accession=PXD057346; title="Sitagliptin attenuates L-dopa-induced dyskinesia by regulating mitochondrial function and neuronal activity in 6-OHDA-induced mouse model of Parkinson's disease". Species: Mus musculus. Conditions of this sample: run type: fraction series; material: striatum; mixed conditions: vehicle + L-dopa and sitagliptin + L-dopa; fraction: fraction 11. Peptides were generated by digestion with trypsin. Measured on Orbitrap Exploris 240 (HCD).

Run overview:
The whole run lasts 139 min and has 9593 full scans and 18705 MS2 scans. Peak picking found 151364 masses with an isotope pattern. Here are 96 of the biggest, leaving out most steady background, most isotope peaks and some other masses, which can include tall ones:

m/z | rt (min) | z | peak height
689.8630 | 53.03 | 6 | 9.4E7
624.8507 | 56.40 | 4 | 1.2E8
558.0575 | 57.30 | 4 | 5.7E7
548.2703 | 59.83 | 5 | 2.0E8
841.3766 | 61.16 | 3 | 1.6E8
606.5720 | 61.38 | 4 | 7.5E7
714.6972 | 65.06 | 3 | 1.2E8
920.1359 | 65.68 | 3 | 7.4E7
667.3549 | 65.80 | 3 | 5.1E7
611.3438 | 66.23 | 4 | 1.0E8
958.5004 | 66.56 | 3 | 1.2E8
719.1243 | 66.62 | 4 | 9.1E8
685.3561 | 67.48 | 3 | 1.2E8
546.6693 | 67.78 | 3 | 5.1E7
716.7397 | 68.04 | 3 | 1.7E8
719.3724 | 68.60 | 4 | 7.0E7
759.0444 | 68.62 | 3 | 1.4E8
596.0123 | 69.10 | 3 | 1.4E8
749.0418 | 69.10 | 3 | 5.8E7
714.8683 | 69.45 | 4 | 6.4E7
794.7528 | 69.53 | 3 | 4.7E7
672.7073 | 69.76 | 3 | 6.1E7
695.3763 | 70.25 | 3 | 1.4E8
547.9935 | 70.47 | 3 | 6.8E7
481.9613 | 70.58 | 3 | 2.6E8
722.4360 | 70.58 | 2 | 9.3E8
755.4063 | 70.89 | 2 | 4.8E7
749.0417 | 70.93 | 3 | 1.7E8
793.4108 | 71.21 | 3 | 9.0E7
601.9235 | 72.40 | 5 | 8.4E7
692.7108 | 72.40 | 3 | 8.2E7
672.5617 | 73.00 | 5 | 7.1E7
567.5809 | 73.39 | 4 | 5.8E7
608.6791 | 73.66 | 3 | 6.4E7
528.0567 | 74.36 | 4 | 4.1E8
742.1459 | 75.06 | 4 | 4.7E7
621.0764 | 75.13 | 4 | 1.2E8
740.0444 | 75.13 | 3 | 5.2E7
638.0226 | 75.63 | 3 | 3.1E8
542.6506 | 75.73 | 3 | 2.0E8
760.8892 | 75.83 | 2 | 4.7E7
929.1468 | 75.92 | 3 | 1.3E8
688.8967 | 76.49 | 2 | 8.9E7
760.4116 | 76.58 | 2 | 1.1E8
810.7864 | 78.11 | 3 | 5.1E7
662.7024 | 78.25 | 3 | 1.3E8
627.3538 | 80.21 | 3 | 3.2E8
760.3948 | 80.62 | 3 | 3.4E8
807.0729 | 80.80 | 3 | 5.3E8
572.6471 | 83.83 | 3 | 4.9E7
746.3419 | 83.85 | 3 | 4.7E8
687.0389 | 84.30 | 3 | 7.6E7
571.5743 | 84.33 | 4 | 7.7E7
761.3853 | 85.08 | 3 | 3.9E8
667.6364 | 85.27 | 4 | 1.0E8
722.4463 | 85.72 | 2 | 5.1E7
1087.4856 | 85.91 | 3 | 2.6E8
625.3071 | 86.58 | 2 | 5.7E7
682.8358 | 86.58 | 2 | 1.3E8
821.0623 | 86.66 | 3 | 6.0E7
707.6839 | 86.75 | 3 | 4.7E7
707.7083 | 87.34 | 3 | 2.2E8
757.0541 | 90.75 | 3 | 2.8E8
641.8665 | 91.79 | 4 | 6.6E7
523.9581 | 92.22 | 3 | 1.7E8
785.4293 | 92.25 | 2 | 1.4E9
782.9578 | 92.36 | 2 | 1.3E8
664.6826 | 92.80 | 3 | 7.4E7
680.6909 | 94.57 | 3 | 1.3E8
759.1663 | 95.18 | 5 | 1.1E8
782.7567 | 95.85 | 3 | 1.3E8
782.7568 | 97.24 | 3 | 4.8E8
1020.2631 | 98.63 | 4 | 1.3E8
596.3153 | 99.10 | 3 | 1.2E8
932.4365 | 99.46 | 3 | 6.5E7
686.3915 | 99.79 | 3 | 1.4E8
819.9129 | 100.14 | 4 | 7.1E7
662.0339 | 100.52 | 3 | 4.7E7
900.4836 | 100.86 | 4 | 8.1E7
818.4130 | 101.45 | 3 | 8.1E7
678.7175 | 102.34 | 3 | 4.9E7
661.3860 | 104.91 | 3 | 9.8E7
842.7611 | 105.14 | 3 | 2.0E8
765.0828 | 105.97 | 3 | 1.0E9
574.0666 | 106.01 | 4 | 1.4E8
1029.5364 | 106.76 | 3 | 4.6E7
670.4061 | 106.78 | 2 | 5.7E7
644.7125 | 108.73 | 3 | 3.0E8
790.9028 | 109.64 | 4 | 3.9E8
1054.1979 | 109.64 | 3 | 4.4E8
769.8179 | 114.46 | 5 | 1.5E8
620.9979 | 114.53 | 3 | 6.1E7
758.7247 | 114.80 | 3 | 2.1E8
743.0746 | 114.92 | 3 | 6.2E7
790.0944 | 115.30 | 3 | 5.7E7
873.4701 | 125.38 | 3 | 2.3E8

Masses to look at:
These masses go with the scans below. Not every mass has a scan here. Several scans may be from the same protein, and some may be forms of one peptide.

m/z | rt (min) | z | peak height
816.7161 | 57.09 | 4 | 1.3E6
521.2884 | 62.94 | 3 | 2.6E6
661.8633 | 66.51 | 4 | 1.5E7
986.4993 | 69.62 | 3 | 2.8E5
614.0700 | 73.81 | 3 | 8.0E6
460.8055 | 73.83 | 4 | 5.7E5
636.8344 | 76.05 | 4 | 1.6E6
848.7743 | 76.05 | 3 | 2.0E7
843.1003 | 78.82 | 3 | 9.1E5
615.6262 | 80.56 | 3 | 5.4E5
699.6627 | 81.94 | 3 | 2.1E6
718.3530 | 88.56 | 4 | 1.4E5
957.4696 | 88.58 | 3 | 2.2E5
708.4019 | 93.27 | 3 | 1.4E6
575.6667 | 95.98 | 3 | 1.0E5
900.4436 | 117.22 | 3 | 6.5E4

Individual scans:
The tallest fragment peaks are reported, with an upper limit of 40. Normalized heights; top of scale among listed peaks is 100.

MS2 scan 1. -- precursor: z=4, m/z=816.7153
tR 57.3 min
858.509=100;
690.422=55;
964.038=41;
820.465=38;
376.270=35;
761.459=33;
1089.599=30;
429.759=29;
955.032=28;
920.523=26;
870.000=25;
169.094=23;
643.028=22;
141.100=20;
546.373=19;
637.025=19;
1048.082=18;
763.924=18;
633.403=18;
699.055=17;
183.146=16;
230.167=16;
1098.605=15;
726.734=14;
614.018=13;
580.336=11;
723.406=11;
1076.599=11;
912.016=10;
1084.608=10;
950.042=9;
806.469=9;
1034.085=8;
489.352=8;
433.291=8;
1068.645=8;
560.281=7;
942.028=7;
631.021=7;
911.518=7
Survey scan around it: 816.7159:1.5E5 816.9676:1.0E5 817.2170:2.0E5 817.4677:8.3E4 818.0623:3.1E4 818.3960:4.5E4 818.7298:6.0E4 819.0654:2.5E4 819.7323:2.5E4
Best match: [TMT6plex]-QTEREK[TMT6plex]PQALVTSPATPLPAGSGIK[TMT6plex]
Assignment confidence: 0.99
From: Craniofacial development protein 1 (Cfdp1, O88271)
Matched peaks:
141.100  int(PA-CO)
169.094  int(PA)
230.167  tag ion
376.270  y1
429.759  y7^2
489.352  y2
546.373  y3
580.336  b11^3
614.018  b12^3
633.403  y4
643.028  b13^3
690.422  y5
699.055  b15^3
761.459  y6
763.924  b9^2
820.465  b10^2
858.509  y7
870.000  b11^2
911.518  b12-H2O^2
912.016  b12-NH3^2
920.523  b12^2
955.032  b13-H2O^2
964.038  b13^2
1048.082  b15^2
1068.645  y9
1089.599  b16-H2O^2
1098.605  b16^2

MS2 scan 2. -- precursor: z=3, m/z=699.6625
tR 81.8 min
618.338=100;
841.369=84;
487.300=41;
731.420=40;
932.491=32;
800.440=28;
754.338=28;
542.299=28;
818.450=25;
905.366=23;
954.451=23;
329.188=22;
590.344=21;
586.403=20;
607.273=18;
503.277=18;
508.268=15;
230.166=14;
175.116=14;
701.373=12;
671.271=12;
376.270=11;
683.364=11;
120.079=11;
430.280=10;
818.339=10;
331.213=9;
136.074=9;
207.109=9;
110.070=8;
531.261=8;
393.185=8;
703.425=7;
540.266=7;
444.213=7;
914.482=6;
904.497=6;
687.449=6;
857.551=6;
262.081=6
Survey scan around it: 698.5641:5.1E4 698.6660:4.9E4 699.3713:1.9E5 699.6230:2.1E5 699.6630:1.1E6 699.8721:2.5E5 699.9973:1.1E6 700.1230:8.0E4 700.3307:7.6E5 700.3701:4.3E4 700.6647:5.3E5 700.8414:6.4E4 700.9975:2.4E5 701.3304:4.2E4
Best match: [TMT6plex]-TVGMLSNM[Oxidation]ISFYDM[Oxidation]AR
Assignment confidence: 0.99
From: V-type proton ATPase catalytic subunit A (Atp6v1a, P50516)
Matched peaks:
120.079  immonium F
136.074  immonium Y
175.116  y1
230.166  tag ion
262.081  int(NM[Oxidation])
329.188  y3-CH4SO
331.213  b1
393.185  y3
430.280  b2
444.213  y4-CH4SO
487.300  b3
590.344  a4
607.273  y5-CH4SO
618.338  b4
671.271  y5
703.425  a5
731.420  b5
754.338  y6-CH4SO
800.440  b6-H2O
818.339  y6
818.450  b6
841.369  y7-CH4SO
904.497  a7
905.366  y7
914.482  b7-H2O
932.491  b7
954.451  y8-CH4SO
Probably co-isolated: [TMT6plex]-LC[Carbamidomethyl]PTVQLEDIC[Carbamidomethyl]NHQGLTPLK[TMT6plex] (4+, m/z 699.37): y1 376.270, b2 503.277, y3 586.403, y4 687.449, b4 701.373, y6 857.551

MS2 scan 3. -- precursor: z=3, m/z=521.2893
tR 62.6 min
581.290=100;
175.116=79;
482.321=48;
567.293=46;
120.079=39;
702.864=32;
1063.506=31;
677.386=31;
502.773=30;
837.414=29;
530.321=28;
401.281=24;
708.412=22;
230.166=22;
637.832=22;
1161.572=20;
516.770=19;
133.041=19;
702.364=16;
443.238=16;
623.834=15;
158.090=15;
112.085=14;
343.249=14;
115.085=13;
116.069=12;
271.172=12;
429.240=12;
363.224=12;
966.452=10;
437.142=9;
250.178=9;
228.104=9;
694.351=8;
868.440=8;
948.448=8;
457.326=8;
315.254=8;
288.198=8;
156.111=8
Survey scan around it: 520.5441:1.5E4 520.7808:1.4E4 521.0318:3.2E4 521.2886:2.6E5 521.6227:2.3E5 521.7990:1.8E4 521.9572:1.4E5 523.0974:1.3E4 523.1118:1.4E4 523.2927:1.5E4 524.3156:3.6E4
Best match: [TMT6plex]-IRPEC[Carbamidomethyl]FELLR
Assignment confidence: 0.99
From: Ribosomal protein S6 kinase beta-1 (Rps6kb1, Q8BSK8)
Matched peaks:
112.085  immonium R-NH3
120.079  immonium F
133.041  immonium C(cam)
158.090  y1-NH3
175.116  y1
230.166  tag ion
250.178  b2^2
271.172  y2-NH3
288.198  y2
315.254  a1
343.249  b1
363.224  b4^2
401.281  y3
437.142  int(EC[Carbamidomethyl]F)
443.238  b5^2
482.321  b2-NH3
516.770  b6^2
530.321  y4
581.290  b7^2
637.832  b8^2
677.386  y5
708.412  b4-NH3
837.414  y6
868.440  b5-NH3
948.448  y7-H2O
966.452  y7
1063.506  y8
1161.572  b7

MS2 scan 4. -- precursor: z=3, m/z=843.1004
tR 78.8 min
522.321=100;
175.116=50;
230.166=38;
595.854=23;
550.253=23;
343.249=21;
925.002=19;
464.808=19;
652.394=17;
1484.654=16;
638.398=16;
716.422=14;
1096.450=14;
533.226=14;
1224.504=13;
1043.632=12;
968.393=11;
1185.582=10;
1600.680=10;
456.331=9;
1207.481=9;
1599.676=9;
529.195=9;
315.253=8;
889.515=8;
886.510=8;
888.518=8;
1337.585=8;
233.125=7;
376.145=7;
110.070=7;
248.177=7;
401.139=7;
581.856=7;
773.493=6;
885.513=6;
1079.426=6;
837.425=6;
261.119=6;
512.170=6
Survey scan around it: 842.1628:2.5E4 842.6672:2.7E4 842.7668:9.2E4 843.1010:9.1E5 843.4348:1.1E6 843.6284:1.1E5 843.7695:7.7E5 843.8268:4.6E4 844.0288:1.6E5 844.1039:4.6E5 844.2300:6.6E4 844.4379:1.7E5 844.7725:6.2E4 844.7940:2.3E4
Best match: [TMT6plex]-LIK[TMT6plex]DDFLQQN[Ammonia-loss]GYTPYDR
Assignment confidence: 0.65
From: V-type proton ATPase catalytic subunit A (Atp6v1a, P50516), if the peptide is right
Matched peaks:
175.116  y1
230.166  tag ion
233.125  int(PY-CO)
261.119  int(PY)
315.253  a1
343.249  b1
376.145  int(PYD)
456.331  b2
464.808  b4^2
522.321  b5^2
533.226  y4-NH3
550.253  y4
595.854  b6^2
652.394  b7^2
716.422  b8^2
837.425  p-NH3^3
968.393  y8
1043.632  b5
1079.426  y9-NH3
1096.450  y9
1207.481  y10-NH3
1224.504  y10
1337.585  y11
1484.654  y12
1599.676  y13
1600.680  y13+i

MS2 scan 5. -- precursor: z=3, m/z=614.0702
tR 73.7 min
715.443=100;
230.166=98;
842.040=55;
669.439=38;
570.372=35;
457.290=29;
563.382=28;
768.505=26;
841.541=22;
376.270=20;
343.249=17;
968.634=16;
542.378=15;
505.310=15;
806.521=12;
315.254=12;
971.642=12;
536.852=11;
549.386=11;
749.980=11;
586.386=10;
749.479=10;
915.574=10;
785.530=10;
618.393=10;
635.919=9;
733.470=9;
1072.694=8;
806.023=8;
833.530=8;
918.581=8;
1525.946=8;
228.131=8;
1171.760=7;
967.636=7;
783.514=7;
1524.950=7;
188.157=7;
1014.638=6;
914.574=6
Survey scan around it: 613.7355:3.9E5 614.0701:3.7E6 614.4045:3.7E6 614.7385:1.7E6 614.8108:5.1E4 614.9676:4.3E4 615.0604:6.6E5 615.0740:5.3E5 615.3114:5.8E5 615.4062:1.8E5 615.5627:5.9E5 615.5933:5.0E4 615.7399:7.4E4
Best match: [TMT6plex]-LNLVVK[TMT6plex]PLEK[TMT6plex]
Assignment confidence: 0.99
From: Ubiquitin-like protein 4A (Ubl4a, P21126)
Matched peaks:
228.131  int(NL)
230.166  tag ion
315.254  a1
343.249  b1
376.270  y1
457.290  b2
505.310  y2
536.852  y5^2
542.378  a3
563.382  b6^2
570.372  b3
586.386  y6^2
618.393  y3
635.919  y7^2
669.439  b4
715.443  y4
749.479  y9^2
749.980  y9^2+i
768.505  b5
1072.694  y5
1171.760  y6

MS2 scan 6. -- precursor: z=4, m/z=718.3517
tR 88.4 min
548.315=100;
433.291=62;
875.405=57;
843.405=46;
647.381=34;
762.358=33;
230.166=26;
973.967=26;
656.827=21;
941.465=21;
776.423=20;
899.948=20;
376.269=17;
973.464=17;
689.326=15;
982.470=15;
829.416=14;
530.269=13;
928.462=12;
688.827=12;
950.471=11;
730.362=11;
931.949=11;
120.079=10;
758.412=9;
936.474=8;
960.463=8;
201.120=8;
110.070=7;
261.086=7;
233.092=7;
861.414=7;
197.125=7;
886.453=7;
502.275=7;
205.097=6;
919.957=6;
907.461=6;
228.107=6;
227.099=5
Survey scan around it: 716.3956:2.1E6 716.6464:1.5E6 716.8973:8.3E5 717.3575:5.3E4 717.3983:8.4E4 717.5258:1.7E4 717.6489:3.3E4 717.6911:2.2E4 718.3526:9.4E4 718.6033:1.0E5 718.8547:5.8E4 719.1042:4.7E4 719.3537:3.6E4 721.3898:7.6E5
Best match: [TMT6plex]-GNEM[Oxidation]SEVLRDFPELTMEVDGK[TMT6plex]
Assignment confidence: 0.99
From: V-type proton ATPase catalytic subunit A (Atp6v1a, P50516)
Matched peaks:
120.079  immonium F
205.097  int(TM-CO)
227.099  int(PE)
230.166  tag ion
233.092  int(TM)
261.086  int(ME)
376.269  y1
433.291  y2
502.275  a3
530.269  b3
548.315  y3
647.381  y4
688.827  b10^2
689.326  b10^2+i
758.412  y5-H2O
762.358  b11^2
776.423  y5
875.405  b13^2
907.461  y6
931.949  b14^2
973.464  b15-H2O^2
973.967  b15-H2O^2+i
982.470  b15^2

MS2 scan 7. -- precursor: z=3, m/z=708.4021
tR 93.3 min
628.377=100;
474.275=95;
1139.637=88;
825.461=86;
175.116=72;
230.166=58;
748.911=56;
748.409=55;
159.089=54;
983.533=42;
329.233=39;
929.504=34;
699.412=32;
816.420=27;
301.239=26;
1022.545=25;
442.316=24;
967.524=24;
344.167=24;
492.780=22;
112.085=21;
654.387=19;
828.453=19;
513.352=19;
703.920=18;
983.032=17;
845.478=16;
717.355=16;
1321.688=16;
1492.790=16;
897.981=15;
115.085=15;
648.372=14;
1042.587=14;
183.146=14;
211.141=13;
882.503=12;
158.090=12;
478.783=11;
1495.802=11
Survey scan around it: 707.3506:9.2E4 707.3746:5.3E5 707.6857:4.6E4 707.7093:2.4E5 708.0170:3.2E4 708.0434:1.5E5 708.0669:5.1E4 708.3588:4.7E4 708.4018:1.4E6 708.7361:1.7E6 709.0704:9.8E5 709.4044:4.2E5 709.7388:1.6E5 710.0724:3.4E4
Best match: [TMT6plex]-VLADAERPLLVQDLWR
Assignment confidence: 0.99
From: Ras-interacting protein 1 (Rasip1, Q3U0S6)
Matched peaks:
112.085  immonium R-NH3
158.090  y1-NH3
159.089  immonium W
175.116  y1
183.146  int(PL-CO)
211.141  int(PL)
230.166  tag ion
301.239  a1
329.233  b1
344.167  y2-NH3
442.316  b2
474.275  y3
492.780  b7^2
513.352  b3
628.377  b4
648.372  y10^2
654.387  b10^2
699.412  b5
703.920  b11^2
717.355  y5
748.409  y12^2
748.911  y12^2+i
816.420  y6
825.461  b13^2
828.453  b6
897.981  y15^2
929.504  y7
967.524  b7-NH3
1042.587  y8
1139.637  y9
1495.802  y12

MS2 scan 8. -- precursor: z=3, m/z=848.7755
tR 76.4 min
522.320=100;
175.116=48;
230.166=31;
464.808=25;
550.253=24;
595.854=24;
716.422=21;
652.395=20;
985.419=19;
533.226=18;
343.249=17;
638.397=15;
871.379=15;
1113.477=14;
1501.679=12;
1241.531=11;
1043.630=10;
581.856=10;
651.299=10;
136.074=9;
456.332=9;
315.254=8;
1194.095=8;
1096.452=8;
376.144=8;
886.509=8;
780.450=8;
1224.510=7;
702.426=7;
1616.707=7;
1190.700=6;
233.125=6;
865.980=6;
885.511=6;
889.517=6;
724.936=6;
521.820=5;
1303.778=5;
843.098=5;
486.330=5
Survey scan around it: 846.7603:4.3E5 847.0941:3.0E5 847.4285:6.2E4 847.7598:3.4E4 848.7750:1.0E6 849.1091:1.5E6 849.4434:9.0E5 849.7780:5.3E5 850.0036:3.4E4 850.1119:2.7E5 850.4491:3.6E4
Best match: [TMT6plex]-LIK[TMT6plex]DDFLQQNGYTPYDR
Assignment confidence: 0.99
From: V-type proton ATPase catalytic subunit A (Atp6v1a, P50516)
Matched peaks:
136.074  immonium Y
175.116  y1
230.166  tag ion
315.254  a1
343.249  b1
376.144  int(PYD)
456.332  b2
464.808  b4^2
522.320  b5^2
533.226  y4-NH3
550.253  y4
595.854  b6^2
651.299  y5
652.395  b7^2
716.422  b8^2
780.450  b9^2
843.098  p-NH3^3
865.980  b11^2
871.379  y7
985.419  y8
1043.630  b5
1096.452  y9-NH3
1113.477  y9
1190.700  b6
1224.510  y10-NH3
1241.531  y10
1303.778  b7
1501.679  y12
1616.707  y13

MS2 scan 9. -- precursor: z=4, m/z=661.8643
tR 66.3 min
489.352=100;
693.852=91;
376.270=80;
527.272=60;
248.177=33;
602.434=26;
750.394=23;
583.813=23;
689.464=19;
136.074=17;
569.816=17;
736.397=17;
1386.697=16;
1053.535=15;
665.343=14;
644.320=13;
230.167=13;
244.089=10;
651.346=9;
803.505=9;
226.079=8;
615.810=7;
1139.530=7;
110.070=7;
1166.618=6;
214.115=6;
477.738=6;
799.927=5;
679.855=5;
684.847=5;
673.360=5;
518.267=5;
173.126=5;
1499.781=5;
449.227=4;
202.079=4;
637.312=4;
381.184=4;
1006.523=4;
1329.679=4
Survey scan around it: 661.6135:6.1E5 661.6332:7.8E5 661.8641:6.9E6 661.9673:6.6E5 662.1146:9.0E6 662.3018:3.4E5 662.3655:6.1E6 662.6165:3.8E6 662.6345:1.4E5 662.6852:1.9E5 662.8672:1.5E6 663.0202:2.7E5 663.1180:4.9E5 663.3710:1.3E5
Best match: [TMT6plex]-VGSHITGGDIYGIVNENSLIK[TMT6plex]
Assignment confidence: 0.99
From: V-type proton ATPase catalytic subunit A (Atp6v1a, P50516)
Matched peaks:
110.070  immonium H
136.074  immonium Y
202.079  int(NS)
214.115  int(VN)
226.079  int(NE-H2O)
230.167  tag ion
244.089  int(NE)
376.270  y1
489.352  y2
518.267  b9-H2O^2
527.272  b9^2
583.813  b10^2
602.434  y3
665.343  b11^2
684.847  b12-H2O^2
689.464  y4
693.852  b12^2
750.394  b13^2
799.927  b14^2
803.505  y5
1053.535  b9
1166.618  b10
1329.679  b11
1386.697  b12
1499.781  b13

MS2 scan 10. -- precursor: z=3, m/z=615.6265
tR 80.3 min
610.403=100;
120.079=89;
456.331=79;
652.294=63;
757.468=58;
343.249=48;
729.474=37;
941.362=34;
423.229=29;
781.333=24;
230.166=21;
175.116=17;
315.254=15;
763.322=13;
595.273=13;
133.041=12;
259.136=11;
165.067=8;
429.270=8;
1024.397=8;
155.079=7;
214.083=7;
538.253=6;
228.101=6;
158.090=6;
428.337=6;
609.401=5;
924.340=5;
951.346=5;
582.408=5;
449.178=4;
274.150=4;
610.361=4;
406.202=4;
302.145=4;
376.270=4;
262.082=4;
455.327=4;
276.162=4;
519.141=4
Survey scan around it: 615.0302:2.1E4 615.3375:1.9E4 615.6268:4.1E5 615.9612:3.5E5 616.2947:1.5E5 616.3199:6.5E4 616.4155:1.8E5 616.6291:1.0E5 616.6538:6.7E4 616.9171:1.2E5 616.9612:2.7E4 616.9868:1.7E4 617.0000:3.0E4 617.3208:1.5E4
Best match: [TMT6plex]-IIPGFM[Oxidation]C[Carbamidomethyl]Q[Deamidated]GGDFTR
Assignment confidence: 0.99
From: Peptidyl-prolyl cis-trans isomerase A (Ppia, P17742)
Matched peaks:
120.079  immonium F
133.041  immonium C(cam)
155.079  int(PG)
158.090  y1-NH3
175.116  y1
230.166  tag ion
259.136  y2-NH3
276.162  y2
302.145  int(PGF)
315.254  a1
343.249  b1
406.202  y3-NH3
423.229  y3
428.337  a2
449.178  int(PGFM[Oxidation])
456.331  b2
538.253  y4
582.408  a4
595.273  y5
610.403  b4
652.294  y6
729.474  a5
757.468  b5
763.322  y7-H2O
781.333  y7
924.340  y8-NH3
941.362  y8
1024.397  y9-CH4SO

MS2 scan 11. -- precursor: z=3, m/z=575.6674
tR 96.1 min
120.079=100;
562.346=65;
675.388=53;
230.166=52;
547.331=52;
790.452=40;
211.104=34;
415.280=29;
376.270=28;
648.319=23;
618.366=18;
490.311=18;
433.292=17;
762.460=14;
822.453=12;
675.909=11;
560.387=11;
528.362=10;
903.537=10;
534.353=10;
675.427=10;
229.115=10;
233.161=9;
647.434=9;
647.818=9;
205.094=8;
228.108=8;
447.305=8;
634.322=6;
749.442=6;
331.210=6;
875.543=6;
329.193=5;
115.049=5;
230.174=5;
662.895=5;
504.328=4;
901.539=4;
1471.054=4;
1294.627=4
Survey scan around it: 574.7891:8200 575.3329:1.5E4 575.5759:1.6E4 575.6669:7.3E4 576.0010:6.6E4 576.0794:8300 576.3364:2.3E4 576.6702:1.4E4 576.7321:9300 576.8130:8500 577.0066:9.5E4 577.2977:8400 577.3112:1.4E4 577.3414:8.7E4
Best match: [Acetyl]-SVFGK[TMT6plex]LFGAGGGK[TMT6plex]
Assignment confidence: 0.99
From: Charged multivesicular body protein 4b (Chmp4b, Q9D8B3)
Matched peaks:
115.049  int(GG)
120.079  immonium F
205.094  int(FG)
211.104  b2-H2O
229.115  b2
230.166  tag ion
376.270  y1
415.280  y2-H2O
433.292  y2
490.311  y3
528.362  int(GK[TMT6plex]L)
547.331  y4
562.346  int(FGK[TMT6plex])
618.366  y5
675.388  y6
675.427  int(FGK[TMT6plex]L)
762.460  a5
790.452  b5
822.453  y7
875.543  a6
903.537  b6

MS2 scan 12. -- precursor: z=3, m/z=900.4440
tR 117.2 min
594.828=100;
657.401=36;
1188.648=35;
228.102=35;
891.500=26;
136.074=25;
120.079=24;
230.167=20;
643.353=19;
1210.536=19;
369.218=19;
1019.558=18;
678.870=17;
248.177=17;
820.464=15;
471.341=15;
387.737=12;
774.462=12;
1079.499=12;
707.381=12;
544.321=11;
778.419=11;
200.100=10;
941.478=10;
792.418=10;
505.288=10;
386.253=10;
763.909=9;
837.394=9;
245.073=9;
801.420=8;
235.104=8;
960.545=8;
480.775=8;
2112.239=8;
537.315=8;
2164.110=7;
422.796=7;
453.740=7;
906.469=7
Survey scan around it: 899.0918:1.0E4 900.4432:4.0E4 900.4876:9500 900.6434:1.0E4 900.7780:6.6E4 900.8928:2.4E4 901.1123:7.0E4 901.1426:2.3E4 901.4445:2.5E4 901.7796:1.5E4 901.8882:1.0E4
Best match: IK[TMT6plex]ADYAQLLEDMQNAFRSLED
Assignment confidence: 0.90
From: V-type proton ATPase catalytic subunit A (Atp6v1a, P50516)
Matched peaks:
120.079  immonium F
136.074  immonium Y
230.167  tag ion
245.073  y2-H2O
471.341  b2
544.321  int(K[TMT6plex]AD)
657.401  b4
707.381  int(K[TMT6plex]ADY)
820.464  b5
837.394  y7
891.500  b6
1019.558  b7
1079.499  y9
1210.536  y10

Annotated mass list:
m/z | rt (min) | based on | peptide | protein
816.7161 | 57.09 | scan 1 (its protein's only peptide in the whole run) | [TMT6plex]-QTEREK[TMT6plex]PQALVTSPATPLPAGSGIK[TMT6plex] | Cfdp1 (rests on one peptide)
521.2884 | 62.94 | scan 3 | [TMT6plex]-IRPEC[Carbamidomethyl]FELLR | Rps6kb1
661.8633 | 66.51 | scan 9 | [TMT6plex]-VGSHITGGDIYGIVNENSLIK[TMT6plex] | Atp6v1a
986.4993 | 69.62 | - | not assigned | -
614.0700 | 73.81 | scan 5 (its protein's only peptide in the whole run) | [TMT6plex]-LNLVVK[TMT6plex]PLEK[TMT6plex] | Ubl4a (rests on one peptide)
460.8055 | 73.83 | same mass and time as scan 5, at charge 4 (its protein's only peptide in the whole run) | [TMT6plex]-LNLVVK[TMT6plex]PLEK[TMT6plex] | Ubl4a (rests on one peptide)
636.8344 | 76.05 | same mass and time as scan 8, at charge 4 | [TMT6plex]-LIK[TMT6plex]DDFLQQNGYTPYDR | Atp6v1a
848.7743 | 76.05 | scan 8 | [TMT6plex]-LIK[TMT6plex]DDFLQQNGYTPYDR | Atp6v1a
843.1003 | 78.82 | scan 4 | [TMT6plex]-LIK[TMT6plex]DDFLQQN[Ammonia-loss]GYTPYDR (uncertain) | Atp6v1a, if the peptide is right
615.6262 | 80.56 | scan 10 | [TMT6plex]-IIPGFM[Oxidation]C[Carbamidomethyl]Q[Deamidated]GGDFTR | Ppia
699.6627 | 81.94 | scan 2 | [TMT6plex]-TVGMLSNM[Oxidation]ISFYDM[Oxidation]AR | Atp6v1a
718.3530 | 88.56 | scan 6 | [TMT6plex]-GNEM[Oxidation]SEVLRDFPELTMEVDGK[TMT6plex] | Atp6v1a
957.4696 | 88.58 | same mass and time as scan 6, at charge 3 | [TMT6plex]-GNEM[Oxidation]SEVLRDFPELTMEVDGK[TMT6plex] | Atp6v1a
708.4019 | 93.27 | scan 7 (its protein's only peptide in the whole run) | [TMT6plex]-VLADAERPLLVQDLWR | Rasip1 (rests on one peptide)
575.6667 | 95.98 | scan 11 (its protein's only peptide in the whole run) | [Acetyl]-SVFGK[TMT6plex]LFGAGGGK[TMT6plex] | Chmp4b (rests on one peptide)
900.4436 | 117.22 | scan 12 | IK[TMT6plex]ADYAQLLEDMQNAFRSLED | Atp6v1a

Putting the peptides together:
- Scans 2, 6, 8, 9 and 12: 5 peptides of V-type proton ATPase catalytic subunit A (Atp6v1a, P50516). These scans cover residues 143-163, 281-301, 514-530, 537-552 and 597-617 of its 617 residues. Scan 4 may belong here too.